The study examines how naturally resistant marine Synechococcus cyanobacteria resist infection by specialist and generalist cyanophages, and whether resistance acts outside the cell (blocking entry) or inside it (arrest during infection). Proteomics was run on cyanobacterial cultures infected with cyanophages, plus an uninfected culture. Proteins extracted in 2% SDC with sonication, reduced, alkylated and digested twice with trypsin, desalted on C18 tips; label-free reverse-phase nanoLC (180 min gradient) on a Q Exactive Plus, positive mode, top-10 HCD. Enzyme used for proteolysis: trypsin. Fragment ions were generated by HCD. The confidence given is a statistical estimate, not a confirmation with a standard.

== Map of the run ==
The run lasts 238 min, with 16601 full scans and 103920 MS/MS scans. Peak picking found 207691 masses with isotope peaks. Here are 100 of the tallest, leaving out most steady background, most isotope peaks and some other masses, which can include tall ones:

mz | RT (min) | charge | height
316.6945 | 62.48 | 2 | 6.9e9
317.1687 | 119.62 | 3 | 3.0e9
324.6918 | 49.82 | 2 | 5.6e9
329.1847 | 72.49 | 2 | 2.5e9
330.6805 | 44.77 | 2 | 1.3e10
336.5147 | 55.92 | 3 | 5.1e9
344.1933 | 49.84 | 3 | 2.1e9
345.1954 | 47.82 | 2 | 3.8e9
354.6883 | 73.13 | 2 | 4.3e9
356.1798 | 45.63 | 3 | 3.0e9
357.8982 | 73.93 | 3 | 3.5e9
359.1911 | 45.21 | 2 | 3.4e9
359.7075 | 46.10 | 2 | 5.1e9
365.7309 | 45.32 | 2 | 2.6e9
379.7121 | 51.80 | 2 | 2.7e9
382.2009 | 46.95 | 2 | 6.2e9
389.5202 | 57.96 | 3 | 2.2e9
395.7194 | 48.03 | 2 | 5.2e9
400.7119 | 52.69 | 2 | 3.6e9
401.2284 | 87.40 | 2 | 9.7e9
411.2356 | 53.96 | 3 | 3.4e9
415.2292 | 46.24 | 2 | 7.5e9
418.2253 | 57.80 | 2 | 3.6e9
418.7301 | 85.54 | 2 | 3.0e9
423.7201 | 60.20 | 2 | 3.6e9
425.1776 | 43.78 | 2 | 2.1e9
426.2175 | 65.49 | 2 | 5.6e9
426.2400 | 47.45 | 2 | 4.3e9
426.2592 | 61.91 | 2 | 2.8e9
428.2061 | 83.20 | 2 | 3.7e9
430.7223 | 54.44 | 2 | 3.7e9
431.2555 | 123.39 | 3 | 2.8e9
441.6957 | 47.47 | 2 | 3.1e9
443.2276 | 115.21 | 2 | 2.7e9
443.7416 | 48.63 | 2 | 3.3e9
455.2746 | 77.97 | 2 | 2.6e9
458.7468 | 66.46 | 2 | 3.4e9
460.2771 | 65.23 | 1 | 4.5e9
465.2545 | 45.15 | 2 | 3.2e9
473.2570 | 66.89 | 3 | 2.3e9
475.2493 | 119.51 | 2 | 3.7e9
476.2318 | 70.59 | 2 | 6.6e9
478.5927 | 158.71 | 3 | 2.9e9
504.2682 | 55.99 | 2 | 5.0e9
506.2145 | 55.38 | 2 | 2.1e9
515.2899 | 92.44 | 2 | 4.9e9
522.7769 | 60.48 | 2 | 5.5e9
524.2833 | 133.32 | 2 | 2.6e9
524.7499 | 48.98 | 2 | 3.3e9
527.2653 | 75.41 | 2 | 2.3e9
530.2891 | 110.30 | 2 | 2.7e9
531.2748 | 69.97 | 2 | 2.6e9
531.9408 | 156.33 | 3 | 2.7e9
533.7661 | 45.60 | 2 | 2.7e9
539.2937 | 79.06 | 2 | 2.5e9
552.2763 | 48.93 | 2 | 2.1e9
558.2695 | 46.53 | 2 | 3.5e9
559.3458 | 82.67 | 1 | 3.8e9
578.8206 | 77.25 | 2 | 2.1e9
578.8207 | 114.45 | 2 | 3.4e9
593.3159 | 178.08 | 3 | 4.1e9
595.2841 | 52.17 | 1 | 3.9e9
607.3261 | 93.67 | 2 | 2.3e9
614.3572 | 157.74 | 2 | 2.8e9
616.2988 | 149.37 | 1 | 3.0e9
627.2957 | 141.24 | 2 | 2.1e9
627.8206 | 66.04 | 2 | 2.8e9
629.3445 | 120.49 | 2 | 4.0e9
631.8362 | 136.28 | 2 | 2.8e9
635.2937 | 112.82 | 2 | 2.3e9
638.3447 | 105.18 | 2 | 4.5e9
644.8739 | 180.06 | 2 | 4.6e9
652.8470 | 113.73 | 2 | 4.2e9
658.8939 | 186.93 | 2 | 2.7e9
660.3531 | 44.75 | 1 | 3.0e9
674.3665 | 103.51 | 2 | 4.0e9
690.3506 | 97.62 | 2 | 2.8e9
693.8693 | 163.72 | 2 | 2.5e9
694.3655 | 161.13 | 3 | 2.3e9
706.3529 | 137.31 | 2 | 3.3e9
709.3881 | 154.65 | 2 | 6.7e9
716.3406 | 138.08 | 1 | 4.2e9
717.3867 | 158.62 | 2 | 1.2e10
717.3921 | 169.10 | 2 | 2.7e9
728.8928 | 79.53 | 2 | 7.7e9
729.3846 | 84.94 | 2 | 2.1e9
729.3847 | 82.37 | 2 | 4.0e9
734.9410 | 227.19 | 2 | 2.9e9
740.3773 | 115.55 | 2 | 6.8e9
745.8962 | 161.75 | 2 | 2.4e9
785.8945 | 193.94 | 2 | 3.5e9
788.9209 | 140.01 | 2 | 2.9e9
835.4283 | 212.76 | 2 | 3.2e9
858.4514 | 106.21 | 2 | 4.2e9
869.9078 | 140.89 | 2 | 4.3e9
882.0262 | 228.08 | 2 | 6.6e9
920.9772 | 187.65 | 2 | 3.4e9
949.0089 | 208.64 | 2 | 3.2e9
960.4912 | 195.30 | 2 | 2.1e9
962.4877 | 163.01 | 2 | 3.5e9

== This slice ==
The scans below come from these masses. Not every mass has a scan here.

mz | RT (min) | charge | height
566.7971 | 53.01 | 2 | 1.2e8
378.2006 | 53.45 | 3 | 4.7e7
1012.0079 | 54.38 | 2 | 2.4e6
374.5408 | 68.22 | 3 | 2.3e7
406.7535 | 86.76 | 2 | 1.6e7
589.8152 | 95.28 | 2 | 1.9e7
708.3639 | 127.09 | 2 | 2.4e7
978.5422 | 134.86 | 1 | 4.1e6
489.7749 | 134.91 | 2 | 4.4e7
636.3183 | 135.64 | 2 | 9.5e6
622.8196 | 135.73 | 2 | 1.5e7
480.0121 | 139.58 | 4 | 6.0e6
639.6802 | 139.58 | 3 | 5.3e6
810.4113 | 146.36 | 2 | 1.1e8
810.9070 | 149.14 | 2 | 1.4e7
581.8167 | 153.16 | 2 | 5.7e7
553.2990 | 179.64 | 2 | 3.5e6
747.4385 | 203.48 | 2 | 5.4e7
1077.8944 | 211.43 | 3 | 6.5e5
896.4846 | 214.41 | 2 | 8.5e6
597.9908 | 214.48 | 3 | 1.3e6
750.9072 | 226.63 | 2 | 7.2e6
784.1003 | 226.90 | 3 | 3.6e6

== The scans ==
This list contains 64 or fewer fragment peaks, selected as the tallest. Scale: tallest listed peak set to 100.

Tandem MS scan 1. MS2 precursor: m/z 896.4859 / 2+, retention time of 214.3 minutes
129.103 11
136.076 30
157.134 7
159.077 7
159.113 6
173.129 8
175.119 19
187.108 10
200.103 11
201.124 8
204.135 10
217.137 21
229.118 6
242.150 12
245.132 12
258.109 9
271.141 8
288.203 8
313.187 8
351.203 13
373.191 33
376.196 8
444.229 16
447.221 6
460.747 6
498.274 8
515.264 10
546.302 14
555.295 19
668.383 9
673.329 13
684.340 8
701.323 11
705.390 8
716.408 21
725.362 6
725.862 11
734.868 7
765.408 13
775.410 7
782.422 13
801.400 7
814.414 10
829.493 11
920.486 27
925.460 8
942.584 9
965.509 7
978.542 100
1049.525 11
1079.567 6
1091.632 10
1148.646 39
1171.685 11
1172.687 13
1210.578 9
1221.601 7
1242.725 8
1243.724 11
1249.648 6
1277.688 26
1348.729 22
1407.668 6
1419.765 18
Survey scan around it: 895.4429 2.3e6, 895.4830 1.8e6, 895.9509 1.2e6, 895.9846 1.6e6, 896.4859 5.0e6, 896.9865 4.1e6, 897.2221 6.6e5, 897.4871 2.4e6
Fragment assignments:
204.135,y2
351.203,y3
498.274,y4
555.295,y5
668.383,y6
782.422,y7
978.542,y9
1091.632,y10
1148.646,y11
1277.688,y12
1348.729,y13
1419.765,y14
245.132,b2
373.191,b3
444.229,b4
515.264,b5
701.323,b7
814.414,b8
129.103,y1-H2O
187.108,y2-NH3
217.137,a2
200.103,int(QA)
242.150,int(LQ)
258.109,int(AEG)
271.141,int(QAA)
313.187,int(LQA)
Assignment: MLQAAEGLPVNLGFFGK
Match confidence: high

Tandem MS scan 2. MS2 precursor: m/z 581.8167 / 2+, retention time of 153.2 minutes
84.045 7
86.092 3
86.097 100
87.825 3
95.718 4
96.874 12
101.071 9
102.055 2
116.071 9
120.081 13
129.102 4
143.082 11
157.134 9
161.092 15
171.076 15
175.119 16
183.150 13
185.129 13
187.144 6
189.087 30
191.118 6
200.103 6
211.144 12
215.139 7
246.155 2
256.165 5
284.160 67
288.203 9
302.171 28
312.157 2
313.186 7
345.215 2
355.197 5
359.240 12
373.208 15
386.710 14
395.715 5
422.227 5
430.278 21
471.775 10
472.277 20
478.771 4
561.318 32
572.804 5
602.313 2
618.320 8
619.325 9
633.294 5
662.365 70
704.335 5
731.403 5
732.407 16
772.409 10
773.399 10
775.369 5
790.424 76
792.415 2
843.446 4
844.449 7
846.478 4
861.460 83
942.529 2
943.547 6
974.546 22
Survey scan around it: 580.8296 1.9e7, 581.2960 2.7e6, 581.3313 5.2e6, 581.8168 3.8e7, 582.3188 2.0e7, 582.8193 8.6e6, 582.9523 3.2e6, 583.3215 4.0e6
Fragment assignments:
175.119,y1
288.203,y2
359.240,y3
430.278,y4
561.318,y5
662.365,y6
790.424,y7
395.715,y7²⁺
861.460,y8
974.546,y9
189.087,b2
302.171,b3
373.208,b4
602.313,b6
772.409,y7-H2O
773.399,y7-NH3
386.710,y7-H2O²⁺
843.446,y8-H2O
422.227,y8-H2O²⁺
478.771,y9-H2O²⁺
171.076,b2-H2O
284.160,b3-H2O
355.197,b4-H2O
161.092,a2
345.215,a4
143.082,int(AA)
157.134,int(LA-CO)
185.129,int(LA)
187.144,int(TL-CO)
200.103,int(AQ)
215.139,int(TL)
256.165,int(AAL)
313.186,int(LAQ)
84.045,imm(Q-NH3)
86.097,imm(L/I)
101.071,imm(Q)
Assignment: STLAQTMAALR
Match confidence: very high

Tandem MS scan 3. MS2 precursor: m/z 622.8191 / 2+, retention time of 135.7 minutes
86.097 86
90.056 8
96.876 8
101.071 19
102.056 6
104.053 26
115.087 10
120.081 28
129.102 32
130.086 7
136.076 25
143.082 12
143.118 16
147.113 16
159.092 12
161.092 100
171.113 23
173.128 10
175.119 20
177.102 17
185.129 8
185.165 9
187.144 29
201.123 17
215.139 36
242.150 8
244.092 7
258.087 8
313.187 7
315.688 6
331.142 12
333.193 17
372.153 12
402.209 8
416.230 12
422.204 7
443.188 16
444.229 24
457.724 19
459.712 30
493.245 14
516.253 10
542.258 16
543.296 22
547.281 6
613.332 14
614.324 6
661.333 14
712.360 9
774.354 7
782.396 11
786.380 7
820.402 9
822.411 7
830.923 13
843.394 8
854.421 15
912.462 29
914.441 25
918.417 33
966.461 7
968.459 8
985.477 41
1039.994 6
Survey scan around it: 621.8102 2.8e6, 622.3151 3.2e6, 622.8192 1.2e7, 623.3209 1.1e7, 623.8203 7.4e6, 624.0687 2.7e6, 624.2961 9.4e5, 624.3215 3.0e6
Fragment assignments:
90.056,y1
161.092,y2
143.082,b2
331.142,b4
444.229,b5
543.296,b6
786.380,b8
914.441,b9
985.477,b10
242.150,y3-H2O
313.187,y4-H2O
968.459,b10-NH3
115.087,a2
416.230,a5
372.153,int(DQQ)
443.188,int(DQQA)
86.097,imm(L/I)
101.071,imm(Q)
104.053,imm(M)
Assignment: AAMGLVDQQAVAA
Match confidence: very high

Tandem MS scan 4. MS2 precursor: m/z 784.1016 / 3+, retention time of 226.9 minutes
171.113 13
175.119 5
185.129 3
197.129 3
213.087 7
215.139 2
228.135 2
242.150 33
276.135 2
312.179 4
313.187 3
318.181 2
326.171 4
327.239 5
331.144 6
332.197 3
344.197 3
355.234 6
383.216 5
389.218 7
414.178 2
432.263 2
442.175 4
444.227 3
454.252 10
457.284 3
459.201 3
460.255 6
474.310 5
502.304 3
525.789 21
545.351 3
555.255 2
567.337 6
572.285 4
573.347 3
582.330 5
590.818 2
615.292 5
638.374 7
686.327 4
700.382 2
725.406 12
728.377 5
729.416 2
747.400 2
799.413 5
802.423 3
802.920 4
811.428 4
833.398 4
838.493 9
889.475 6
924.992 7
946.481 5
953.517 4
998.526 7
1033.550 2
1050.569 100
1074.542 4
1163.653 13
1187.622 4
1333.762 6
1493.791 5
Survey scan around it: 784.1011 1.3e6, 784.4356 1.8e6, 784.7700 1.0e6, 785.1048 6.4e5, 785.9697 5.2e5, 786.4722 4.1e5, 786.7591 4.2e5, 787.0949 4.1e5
Fragment assignments:
175.119,y1
312.179,y2
383.216,y3
454.252,y4
567.337,y5
638.374,y6
725.406,y7
838.493,y8
953.517,y9
1050.569,y10
525.789,y10²⁺
1163.653,y11
582.330,y11²⁺
1333.762,y13
1493.791,y14
747.400,y14²⁺
811.428,y15²⁺
889.475,y17²⁺
924.992,y18²⁺
998.526,y19²⁺
171.113,b2
242.150,b3
355.234,b4
502.304,b5
1074.542,b11
1187.622,b12
1033.550,y10-NH3
802.423,y15-H2O²⁺
802.920,y15-NH3²⁺
327.239,a4
474.310,a5
185.129,int(IA)
213.087,int(PD)
228.135,int(VQ)
276.135,int(FAG)
326.171,int(IPD)
331.144,int(C[Carbamidomethyl]GL)
332.197,int(ALF)
389.218,int(LFAG)
444.227,int(C[Carbamidomethyl]GLI)
459.201,int(QC[Carbamidomethyl]GL)
Assignment: GIALFAGVQC[Carbamidomethyl]GLIPDLSAIAAHR
Match confidence: high

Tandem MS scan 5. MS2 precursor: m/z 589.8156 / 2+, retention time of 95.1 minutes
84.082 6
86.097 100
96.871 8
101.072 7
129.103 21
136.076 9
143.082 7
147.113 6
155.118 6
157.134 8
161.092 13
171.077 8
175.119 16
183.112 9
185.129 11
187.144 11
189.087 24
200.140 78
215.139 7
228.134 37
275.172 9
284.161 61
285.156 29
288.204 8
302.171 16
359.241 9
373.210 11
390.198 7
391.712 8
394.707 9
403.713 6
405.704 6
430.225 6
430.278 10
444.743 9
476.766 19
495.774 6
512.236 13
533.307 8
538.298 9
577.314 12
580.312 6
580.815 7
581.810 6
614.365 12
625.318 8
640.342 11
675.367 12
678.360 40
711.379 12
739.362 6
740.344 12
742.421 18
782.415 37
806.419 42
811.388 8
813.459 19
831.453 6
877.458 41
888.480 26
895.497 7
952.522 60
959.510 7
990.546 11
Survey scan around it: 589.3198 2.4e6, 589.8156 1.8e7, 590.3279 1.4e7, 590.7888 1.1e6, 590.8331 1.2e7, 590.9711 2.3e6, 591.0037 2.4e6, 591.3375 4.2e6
Relative to scan 2, the neutral mass is about 16.00 Da heavier. Recurring here: scan 2's b2, b3, b4, y1, y2, y3 and y4. Shifted by that mass, divided by the ion's charge: scan 2's y5 to 577.314, y6 to 678.360, y7 to 806.419, y7²⁺ to 403.713, y8 to 877.458.
Fragment assignments:
175.119,y1
288.204,y2
359.241,y3
430.278,y4
577.314,y5
678.360,y6
806.419,y7
403.713,y7²⁺
877.458,y8
990.546,y9
495.774,y9²⁺
189.087,b2
302.171,b3
373.210,b4
614.365,y6-CH4SO
742.421,y7-CH4SO
394.707,y7-H2O²⁺
813.459,y8-CH4SO
430.225,y8-H2O²⁺
171.077,b2-H2O
284.161,b3-H2O
161.092,a2
580.815,parent-H2O²⁺
143.082,int(AA)
157.134,int(LA-CO)
185.129,int(LA)
187.144,int(TL-CO)
215.139,int(TL)
86.097,imm(L/I)
101.072,imm(Q)
Assignment: STLAQTM[Oxidation]AALR
Match confidence: very high
Probably mixed in: NIGIAAHIDAGK, 2+, precursor 590.33. Ions: y1 147.113, b2 228.134, y3 275.172, b3 285.156, y4 390.198, y6 640.342, y7 711.379, y8 782.415, y9 895.497, y10 952.522

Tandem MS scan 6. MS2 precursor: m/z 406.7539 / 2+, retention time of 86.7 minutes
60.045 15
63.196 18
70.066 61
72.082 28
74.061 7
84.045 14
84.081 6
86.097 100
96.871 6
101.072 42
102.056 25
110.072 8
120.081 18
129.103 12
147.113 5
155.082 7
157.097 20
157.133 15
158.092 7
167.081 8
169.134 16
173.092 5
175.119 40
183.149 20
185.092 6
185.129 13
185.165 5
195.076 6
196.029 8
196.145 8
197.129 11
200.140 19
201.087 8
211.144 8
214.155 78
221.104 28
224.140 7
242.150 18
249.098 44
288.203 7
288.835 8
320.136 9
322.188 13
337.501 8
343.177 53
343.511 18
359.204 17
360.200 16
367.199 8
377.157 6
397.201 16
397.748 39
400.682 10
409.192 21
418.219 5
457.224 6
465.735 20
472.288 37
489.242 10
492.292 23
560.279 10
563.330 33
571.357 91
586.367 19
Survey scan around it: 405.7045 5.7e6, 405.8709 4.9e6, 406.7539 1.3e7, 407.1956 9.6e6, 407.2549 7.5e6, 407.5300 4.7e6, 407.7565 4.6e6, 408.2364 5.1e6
Fragment assignments:
175.119,y1
359.204,y3
472.288,y4
571.357,y5
242.150,b2
158.092,y1-NH3
224.140,b2-H2O
101.072,a1
214.155,a2
397.748,parent-H2O²⁺
157.097,int(SP-CO)
167.081,int(SP-H2O)
185.092,int(SP)
60.045,imm(S)
70.066,imm(P)
72.082,imm(V)
84.045,imm(Q-NH3)
86.097,imm(L/I)
Assignment: QLVLSPR
Match confidence: high

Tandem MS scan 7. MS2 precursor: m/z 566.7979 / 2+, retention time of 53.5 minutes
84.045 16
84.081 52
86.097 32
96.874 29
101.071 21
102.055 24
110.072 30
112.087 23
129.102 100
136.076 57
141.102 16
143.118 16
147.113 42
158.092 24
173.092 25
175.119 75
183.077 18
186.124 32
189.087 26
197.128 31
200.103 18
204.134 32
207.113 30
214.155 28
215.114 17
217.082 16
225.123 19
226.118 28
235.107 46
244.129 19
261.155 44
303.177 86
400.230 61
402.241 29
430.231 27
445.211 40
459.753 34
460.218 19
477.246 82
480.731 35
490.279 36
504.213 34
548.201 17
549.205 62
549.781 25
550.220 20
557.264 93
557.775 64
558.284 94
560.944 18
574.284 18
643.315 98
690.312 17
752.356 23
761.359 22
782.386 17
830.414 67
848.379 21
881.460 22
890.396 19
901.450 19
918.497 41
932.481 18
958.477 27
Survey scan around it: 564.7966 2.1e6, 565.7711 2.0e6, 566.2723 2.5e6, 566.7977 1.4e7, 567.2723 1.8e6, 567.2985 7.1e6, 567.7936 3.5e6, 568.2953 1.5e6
Fragment assignments:
175.119,y1
303.177,y3
643.315,y6
235.107,b2
490.279,b4
830.414,b7
901.450,b8
958.477,b9
158.092,y1-NH3
215.114,y2-NH3
782.386,y7-NH3
881.460,y8-NH3
207.113,a2
558.284,parent-NH3²⁺
84.045,imm(E-H2O)
102.055,imm(E)
112.087,imm(R-NH3)
136.076,imm(Y)
Assignment: YAVRPNEAGR
Match confidence: very high

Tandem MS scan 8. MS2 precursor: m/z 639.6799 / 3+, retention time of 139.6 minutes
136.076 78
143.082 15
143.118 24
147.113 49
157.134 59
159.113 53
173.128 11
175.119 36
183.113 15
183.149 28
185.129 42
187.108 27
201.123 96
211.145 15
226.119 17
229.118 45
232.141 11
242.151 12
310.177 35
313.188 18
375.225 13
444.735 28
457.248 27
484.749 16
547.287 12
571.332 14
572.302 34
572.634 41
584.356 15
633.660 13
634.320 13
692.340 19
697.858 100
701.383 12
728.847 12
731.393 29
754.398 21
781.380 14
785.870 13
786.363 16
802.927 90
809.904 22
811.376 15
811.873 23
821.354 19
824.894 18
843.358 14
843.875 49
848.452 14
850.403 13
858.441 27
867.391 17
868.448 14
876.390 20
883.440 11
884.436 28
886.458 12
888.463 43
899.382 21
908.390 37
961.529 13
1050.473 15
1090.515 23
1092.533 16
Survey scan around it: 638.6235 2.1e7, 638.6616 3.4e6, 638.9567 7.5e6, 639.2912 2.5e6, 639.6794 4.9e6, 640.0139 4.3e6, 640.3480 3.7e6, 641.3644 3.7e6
Fragment assignments:
147.113,y1
375.225,y3
731.393,y7
868.448,y8
697.858,y12²⁺
754.398,y13²⁺
802.927,y14²⁺
185.129,b2
313.188,b3
858.441,y15-NH3²⁺
157.134,a2
242.151,int(GLA)
Assignment: ALQPLPDKWHGLADVEK
Match confidence: very high

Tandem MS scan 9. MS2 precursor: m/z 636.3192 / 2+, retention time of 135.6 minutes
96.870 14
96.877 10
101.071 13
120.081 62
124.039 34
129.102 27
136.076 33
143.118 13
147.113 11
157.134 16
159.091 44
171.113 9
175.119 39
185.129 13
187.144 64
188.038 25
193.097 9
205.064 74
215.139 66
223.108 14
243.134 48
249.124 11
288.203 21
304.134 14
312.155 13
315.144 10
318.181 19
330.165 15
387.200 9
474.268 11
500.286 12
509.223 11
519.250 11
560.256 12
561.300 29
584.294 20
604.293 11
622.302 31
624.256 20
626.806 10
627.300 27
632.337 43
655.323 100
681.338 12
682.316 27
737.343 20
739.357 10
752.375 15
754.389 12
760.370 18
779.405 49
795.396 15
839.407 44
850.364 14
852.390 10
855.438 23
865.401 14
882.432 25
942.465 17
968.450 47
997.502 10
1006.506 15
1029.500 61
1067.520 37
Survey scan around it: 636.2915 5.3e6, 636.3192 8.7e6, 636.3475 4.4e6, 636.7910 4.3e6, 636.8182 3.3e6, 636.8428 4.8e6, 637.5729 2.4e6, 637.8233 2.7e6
Fragment assignments:
175.119,y1
288.203,y2
474.268,y4
561.300,y5
632.337,y6
779.405,y7
942.465,y8
1029.500,y9
243.134,b2
330.165,b3
312.155,b3-H2O
215.139,a2
120.081,imm(F)
136.076,imm(Y)
Assignment: LESYFASGELR
Match confidence: very high

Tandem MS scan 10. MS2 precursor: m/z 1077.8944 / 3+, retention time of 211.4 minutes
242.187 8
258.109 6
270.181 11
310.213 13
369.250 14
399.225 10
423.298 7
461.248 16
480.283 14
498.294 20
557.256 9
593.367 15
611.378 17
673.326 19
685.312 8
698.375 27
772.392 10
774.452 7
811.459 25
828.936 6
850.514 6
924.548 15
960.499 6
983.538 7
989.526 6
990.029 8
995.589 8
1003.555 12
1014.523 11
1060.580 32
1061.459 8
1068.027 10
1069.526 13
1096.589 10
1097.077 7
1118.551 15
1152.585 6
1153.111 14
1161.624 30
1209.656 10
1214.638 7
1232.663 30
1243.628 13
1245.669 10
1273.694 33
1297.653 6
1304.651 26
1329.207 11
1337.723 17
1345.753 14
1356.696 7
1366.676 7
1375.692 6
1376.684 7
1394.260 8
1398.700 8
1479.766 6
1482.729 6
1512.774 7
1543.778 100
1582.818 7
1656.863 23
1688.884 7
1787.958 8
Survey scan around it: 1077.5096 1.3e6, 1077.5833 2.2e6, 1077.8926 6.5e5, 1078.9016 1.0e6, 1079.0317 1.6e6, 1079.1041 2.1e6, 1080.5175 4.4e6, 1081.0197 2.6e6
Fragment assignments:
1014.523,y9
1243.628,y12
1356.696,y13
1656.863,y17
828.936,y17²⁺
989.526,y20²⁺
1096.589,y22²⁺
1153.111,y23²⁺
1209.656,y24²⁺
1273.694,y26²⁺
1337.723,y27²⁺
1394.260,y28²⁺
557.256,b6
685.312,b7
1329.207,y27-NH3²⁺
258.109,int(GEA)
399.225,int(LVDA)
990.029,y20²⁺+i
Assignment: GEGEALQGAILVDAHLAASAIGATPTARPEDTK isolated at M+1
Match confidence: high

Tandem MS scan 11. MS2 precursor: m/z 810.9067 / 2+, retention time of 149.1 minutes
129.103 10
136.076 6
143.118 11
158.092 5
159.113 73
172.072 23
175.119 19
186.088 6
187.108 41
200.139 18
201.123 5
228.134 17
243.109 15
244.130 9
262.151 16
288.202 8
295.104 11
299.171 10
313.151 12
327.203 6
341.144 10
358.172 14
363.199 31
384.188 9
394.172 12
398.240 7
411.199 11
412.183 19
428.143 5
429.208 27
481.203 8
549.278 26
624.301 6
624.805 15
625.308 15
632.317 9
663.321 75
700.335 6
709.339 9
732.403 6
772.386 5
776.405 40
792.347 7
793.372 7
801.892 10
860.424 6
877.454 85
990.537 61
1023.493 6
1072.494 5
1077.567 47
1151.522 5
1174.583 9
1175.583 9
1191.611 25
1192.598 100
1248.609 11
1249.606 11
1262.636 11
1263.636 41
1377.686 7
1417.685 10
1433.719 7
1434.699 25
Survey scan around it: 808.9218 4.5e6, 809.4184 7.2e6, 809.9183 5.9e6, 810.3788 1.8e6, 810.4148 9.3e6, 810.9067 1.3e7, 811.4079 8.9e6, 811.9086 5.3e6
Fragment assignments:
175.119,y1
262.151,y2
363.199,y3
549.278,y4
663.321,y5
776.405,y6
877.454,y7
990.537,y8
1077.567,y9
1192.598,y10
1263.636,y11
632.317,y11²⁺
1377.686,y12
1434.699,y13
187.108,b2
244.130,b3
358.172,b4
429.208,b5
158.092,y1-NH3
860.424,y7-NH3
1174.583,y10-H2O
709.339,y13-NH3²⁺
341.144,b4-NH3
411.199,b5-H2O
412.183,b5-NH3
159.113,a2
801.892,parent-H2O²⁺
172.072,int(GN)
186.088,int(NA)
200.139,int(IN-CO)
201.123,int(SL)
228.134,int(IN)
243.109,int(GNA)
1175.583,y10-H2O+i
Assignment: SVGNAN[Deamidated]SLTINWTSR
Match confidence: very high

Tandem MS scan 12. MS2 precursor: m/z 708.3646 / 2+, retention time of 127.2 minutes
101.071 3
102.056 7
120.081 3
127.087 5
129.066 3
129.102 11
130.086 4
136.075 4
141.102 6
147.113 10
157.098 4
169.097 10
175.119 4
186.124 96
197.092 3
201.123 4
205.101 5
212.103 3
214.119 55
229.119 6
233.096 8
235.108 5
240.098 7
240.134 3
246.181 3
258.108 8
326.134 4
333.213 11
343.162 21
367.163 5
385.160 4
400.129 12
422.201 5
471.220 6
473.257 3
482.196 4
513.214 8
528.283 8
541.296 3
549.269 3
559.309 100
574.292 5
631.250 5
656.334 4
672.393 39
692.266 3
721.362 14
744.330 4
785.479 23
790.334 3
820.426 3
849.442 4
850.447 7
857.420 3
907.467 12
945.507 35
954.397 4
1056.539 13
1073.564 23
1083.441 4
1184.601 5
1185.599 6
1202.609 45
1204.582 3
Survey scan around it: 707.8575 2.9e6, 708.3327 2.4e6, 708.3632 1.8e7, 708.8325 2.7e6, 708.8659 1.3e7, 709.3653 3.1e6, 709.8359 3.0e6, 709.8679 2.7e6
Fragment assignments: none made
Assignment: none found

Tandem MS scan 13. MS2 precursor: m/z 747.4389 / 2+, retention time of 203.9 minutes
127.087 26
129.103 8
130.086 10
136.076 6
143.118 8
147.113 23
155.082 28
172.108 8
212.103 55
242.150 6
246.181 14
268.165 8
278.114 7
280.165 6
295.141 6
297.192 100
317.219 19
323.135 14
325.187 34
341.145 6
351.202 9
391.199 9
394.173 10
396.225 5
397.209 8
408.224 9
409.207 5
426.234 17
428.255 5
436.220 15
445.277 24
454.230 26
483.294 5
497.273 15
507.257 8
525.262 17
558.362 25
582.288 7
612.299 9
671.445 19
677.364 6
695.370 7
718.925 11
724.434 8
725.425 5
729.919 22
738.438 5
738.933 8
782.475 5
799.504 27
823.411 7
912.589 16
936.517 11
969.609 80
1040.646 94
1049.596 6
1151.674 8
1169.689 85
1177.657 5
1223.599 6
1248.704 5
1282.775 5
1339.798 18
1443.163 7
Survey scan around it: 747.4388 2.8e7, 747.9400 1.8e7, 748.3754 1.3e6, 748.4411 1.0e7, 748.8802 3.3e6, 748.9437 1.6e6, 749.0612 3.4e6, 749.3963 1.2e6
Fragment assignments:
147.113,y1
246.181,y2
317.219,y3
445.277,y4
558.362,y5
671.445,y6
799.504,y7
912.589,y8
969.609,y9
1040.646,y10
1169.689,y11
1282.775,y12
1339.798,y13
718.925,y14²⁺
155.082,b2
212.103,b3
325.187,b4
454.230,b5
525.262,b6
582.288,b7
695.370,b8
936.517,b10
1049.596,b11
1177.657,b12
1248.704,b13
129.103,y1-H2O
130.086,y1-NH3
428.255,y4-NH3
782.475,y7-NH3
1151.674,y11-H2O
436.220,b5-H2O
507.257,b6-H2O
677.364,b8-H2O
127.087,a2
297.192,a4
426.234,a5
497.273,a6
738.438,parent-H2O²⁺
242.150,int(LQ)
268.165,int(PGL)
397.209,int(PGLE)
483.294,int(QILQ)
Assignment: GPGLEAGLQILQAVK
Match confidence: very high

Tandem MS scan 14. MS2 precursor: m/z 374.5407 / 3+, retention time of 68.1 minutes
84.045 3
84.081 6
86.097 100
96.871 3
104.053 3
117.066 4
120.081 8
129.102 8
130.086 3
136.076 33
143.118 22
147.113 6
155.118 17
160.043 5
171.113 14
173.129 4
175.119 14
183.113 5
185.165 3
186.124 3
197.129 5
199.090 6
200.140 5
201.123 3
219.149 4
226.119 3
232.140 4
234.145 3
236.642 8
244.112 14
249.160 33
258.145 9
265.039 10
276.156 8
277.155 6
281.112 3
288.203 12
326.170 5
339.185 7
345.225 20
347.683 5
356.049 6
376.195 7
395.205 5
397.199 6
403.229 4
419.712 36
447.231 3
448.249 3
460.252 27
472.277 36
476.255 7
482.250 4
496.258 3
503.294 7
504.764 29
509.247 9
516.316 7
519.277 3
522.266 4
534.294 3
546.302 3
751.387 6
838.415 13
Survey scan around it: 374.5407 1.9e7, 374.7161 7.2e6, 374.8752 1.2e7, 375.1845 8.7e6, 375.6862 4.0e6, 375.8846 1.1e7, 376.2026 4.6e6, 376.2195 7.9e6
Fragment assignments:
175.119,y1
232.140,y2
395.205,y3
509.247,y4
347.683,y5²⁺
751.387,y6
376.195,y6²⁺
838.415,y7
419.712,y7²⁺
476.255,y8²⁺
504.764,y9²⁺
171.113,b2
496.258,y9-NH3²⁺
143.118,a2
173.129,int(LS-CO)
183.113,int(LS-H2O)
201.123,int(LS)
258.145,int(GLS)
86.097,imm(L/I)
136.076,imm(Y)
Assignment: LGLSGK[Carbamidomethyl]NYGR
Match confidence: high

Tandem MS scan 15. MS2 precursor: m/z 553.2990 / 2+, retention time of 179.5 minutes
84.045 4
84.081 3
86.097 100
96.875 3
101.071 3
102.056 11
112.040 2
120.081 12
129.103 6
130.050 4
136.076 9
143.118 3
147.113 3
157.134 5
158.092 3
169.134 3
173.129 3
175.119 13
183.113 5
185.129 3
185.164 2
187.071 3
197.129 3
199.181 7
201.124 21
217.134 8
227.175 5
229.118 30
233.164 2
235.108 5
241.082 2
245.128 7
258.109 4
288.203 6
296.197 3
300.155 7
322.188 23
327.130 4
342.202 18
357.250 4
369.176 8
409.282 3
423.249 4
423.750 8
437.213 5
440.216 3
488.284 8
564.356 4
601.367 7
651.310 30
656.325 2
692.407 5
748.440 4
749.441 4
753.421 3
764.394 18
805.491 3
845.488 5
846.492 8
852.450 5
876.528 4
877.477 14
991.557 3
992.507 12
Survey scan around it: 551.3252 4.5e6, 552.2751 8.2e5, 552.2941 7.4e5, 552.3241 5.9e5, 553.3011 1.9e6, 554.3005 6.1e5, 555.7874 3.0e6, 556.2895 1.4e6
Fragment assignments:
175.119,y1
322.188,y2
437.213,y3
651.310,y5
764.394,y6
877.477,y7
992.507,y8
229.118,b2
342.202,b3
158.092,y1-NH3
201.124,a2
199.181,int(LL-CO)
227.175,int(LL)
86.097,imm(L/I)
120.081,imm(F)
Assignment: IDLLVDDFR
Match confidence: very high

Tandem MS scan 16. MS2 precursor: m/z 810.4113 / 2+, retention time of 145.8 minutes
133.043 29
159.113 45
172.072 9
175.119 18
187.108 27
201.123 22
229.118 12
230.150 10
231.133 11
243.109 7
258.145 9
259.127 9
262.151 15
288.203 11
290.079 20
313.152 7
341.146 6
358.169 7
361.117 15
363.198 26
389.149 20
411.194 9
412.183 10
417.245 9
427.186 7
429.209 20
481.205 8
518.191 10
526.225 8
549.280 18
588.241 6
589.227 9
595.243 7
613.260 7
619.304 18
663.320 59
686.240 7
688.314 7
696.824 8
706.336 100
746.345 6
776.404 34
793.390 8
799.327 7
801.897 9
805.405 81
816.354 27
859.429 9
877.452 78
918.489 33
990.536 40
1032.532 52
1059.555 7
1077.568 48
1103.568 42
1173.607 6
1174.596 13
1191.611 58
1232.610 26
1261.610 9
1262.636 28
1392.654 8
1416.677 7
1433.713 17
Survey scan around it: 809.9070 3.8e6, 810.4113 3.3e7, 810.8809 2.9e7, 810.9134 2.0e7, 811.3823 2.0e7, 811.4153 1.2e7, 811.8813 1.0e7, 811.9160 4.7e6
Compared with scan 11, this peptide measures about 0.99 Da lighter. Shared peaks include that scan's y2, y3, y4, y5, y6, y7, y8 and y9. Shifted by that mass: scan 11's y10 to 1191.611, y13 to 1433.713.
Fragment assignments:
175.119,y1
262.151,y2
363.198,y3
549.280,y4
663.320,y5
776.404,y6
877.452,y7
990.536,y8
1077.568,y9
1191.611,y10
1433.713,y13
187.108,b2
358.169,b4
429.209,b5
1059.555,y9-H2O
1173.607,y10-H2O
1416.677,y13-NH3
341.146,b4-NH3
411.194,b5-H2O
412.183,b5-NH3
526.225,b6-NH3
613.260,b7-NH3
159.113,a2
801.897,parent-NH3²⁺
172.072,int(GN)
201.123,int(SL)
243.109,int(GNA)
Assignment: SVGNANSLTINWTSR
Match confidence: very high
Probably mixed in: DLC[Carbamidomethyl]EANLVSSDELR, 2+, precursor 810.88. Ions: b2 229.118, y2 288.203, b3 389.149, y3 417.245, b4 518.191, b5 589.227, y5 619.304, y6 706.336, y7 805.405, b7 816.354, y8 918.489, y9 1032.532, y10 1103.568, y11 1232.610

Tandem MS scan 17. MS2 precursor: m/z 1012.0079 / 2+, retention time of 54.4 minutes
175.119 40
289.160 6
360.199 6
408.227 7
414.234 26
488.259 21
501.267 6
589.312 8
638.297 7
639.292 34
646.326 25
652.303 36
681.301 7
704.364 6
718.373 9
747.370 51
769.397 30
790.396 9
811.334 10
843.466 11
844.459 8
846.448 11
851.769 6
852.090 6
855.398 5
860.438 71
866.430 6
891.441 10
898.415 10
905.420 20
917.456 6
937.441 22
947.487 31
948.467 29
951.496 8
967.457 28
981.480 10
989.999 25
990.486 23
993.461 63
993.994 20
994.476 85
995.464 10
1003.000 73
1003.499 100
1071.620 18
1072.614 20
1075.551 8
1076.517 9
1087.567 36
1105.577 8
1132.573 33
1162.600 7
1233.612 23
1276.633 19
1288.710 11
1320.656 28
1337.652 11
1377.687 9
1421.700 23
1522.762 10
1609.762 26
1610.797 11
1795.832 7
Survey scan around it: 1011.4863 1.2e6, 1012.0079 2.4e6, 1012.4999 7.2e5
Fragment assignments:
175.119,y1
289.160,y2
360.199,y3
488.259,y4
589.312,y5
646.326,y6
747.370,y7
846.448,y8
947.487,y9
1075.551,y10
1132.573,y11
1233.612,y12
1320.656,y13
1421.700,y14
1522.762,y15
1609.762,y16
1795.832,y18
898.415,y18²⁺
414.234,b4
501.267,b5
790.396,b8
891.441,b9
948.467,b10
1076.517,b11
1276.633,b13
1377.687,b14
652.303,y13-NH3²⁺
1003.000,parent-H2O²⁺
1003.499,parent-NH3²⁺
Assignment: KVGESTTSTGQTVTGTQANR
Match confidence: very high

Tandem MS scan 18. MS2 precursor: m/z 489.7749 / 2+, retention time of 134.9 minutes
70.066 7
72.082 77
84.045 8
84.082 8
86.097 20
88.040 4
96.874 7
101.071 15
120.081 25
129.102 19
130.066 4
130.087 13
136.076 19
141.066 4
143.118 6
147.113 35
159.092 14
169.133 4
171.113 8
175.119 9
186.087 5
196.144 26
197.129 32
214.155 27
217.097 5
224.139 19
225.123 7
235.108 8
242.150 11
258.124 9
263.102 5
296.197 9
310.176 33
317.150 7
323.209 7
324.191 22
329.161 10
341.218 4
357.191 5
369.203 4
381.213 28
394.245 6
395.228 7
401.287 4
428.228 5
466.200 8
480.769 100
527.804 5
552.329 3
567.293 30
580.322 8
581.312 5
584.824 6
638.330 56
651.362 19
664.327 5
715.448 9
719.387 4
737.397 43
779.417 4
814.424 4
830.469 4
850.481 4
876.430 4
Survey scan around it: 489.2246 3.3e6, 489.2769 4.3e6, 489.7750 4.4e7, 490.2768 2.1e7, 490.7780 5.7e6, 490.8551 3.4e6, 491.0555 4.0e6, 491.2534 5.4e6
Fragment assignments:
147.113,y1
310.176,y2
381.213,y3
567.293,y4
638.330,y5
737.397,y6
369.203,y6²⁺
850.481,y7
242.150,b2
341.218,b3
129.102,y1-H2O
130.087,y1-NH3
224.139,b2-H2O
225.123,b2-NH3
323.209,b3-H2O
324.191,b3-NH3
394.245,b4-H2O
395.228,b4-NH3
580.322,b5-H2O
581.312,b5-NH3
651.362,b6-H2O
814.424,b7-H2O
101.071,a1
214.155,a2
480.769,parent-H2O²⁺
143.118,int(VA-CO)
171.113,int(VA)
235.108,int(AY)
258.124,int(AW)
329.161,int(AWA)
357.191,int(VAW)
428.228,int(VAWA)
72.082,imm(V)
84.045,imm(Q-NH3)
84.082,imm(K-NH3)
86.097,imm(L/I)
136.076,imm(Y)
159.092,imm(W)
Assignment: QLVAWAYK
Match confidence: very high

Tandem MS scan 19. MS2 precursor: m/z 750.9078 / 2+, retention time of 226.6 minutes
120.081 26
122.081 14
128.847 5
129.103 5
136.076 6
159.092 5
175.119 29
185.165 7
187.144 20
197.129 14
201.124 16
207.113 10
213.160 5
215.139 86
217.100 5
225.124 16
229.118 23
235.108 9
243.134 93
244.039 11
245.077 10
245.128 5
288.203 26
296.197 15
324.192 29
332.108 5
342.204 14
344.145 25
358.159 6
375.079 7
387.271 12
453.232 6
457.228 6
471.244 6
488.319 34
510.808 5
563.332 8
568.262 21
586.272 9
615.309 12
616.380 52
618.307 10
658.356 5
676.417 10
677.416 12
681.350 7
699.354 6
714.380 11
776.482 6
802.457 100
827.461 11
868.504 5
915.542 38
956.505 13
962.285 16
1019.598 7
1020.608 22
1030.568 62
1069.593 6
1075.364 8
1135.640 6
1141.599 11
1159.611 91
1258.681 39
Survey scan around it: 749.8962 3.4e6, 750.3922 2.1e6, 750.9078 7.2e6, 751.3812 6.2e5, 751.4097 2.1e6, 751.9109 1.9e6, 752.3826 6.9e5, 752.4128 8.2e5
Fragment assignments:
175.119,y1
288.203,y2
387.271,y3
488.319,y4
616.380,y5
802.457,y6
915.542,y7
1030.568,y8
1159.611,y9
1258.681,y10
243.134,b2
342.204,b3
471.244,b4
586.272,b5
699.354,b6
1141.599,y9-H2O
225.124,b2-H2O
324.192,b3-H2O
453.232,b4-H2O
568.262,b5-H2O
681.350,b6-H2O
215.139,a2
185.165,int(LV-CO)
201.124,int(TV)
213.160,int(LV)
229.118,int(VE)
245.077,int(ED)
344.145,int(VED)
358.159,int(EDL)
457.228,int(LVED)
159.092,imm(W)
Assignment: ELVEDLWQTVLR
Match confidence: very high

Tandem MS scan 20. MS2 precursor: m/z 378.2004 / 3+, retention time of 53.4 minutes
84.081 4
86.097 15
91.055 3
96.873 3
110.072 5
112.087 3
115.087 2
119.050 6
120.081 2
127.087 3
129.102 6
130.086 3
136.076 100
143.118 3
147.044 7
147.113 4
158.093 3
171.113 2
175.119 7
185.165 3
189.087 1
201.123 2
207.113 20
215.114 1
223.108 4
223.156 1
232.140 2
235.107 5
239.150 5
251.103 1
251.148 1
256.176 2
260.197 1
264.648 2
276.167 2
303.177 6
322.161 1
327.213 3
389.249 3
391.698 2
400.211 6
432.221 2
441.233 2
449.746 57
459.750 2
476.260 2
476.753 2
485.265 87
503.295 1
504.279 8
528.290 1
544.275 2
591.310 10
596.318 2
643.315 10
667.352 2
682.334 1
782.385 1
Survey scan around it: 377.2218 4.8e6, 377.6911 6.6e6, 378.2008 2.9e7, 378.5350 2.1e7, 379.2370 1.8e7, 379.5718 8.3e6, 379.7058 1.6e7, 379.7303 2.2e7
The same neutral mass as scan 7, at another charge and at about the same time. Recurring here: that scan's b2, y1, y3 and y6.
Fragment assignments:
175.119,y1
232.140,y2
303.177,y3
432.221,y4
643.315,y6
322.161,y6²⁺
400.211,y7²⁺
449.746,y8²⁺
485.265,y9²⁺
235.107,b2
158.093,y1-NH3
215.114,y2-NH3
782.385,y7-NH3
391.698,y7-NH3²⁺
441.233,y8-NH3²⁺
476.260,y9-H2O²⁺
476.753,y9-NH3²⁺
207.113,a2
143.118,int(AV-CO)
171.113,int(AV)
256.176,int(VR)
327.213,int(AVR)
112.087,imm(R-NH3)
136.076,imm(Y)
Assignment: YAVRPNEAGR
Match confidence: very high

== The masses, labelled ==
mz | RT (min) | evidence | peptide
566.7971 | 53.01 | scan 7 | YAVRPNEAGR
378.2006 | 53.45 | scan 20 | YAVRPNEAGR
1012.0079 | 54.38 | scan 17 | KVGESTTSTGQTVTGTQANR
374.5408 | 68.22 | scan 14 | LGLSGK[Carbamidomethyl]NYGR
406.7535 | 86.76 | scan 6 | QLVLSPR
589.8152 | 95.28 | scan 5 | STLAQTM[Oxidation]AALR
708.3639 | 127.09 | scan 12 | not assigned
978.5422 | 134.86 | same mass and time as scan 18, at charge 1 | QLVAWAYK
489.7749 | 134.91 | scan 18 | QLVAWAYK
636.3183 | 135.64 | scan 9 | LESYFASGELR
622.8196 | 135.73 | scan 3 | AAMGLVDQQAVAA
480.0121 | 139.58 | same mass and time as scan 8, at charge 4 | ALQPLPDKWHGLADVEK
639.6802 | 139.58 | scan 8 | ALQPLPDKWHGLADVEK
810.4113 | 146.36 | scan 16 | SVGNANSLTINWTSR
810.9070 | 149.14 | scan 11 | SVGNAN[Deamidated]SLTINWTSR
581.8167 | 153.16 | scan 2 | STLAQTMAALR
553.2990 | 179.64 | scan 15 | IDLLVDDFR
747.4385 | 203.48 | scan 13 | GPGLEAGLQILQAVK
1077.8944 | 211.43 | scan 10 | GEGEALQGAILVDAHLAASAIGATPTARPEDTK isolated at M+1
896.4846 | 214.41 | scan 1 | MLQAAEGLPVNLGFFGK
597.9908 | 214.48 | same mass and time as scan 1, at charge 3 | MLQAAEGLPVNLGFFGK
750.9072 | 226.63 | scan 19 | ELVEDLWQTVLR
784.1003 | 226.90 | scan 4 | GIALFAGVQC[Carbamidomethyl]GLIPDLSAIAAHR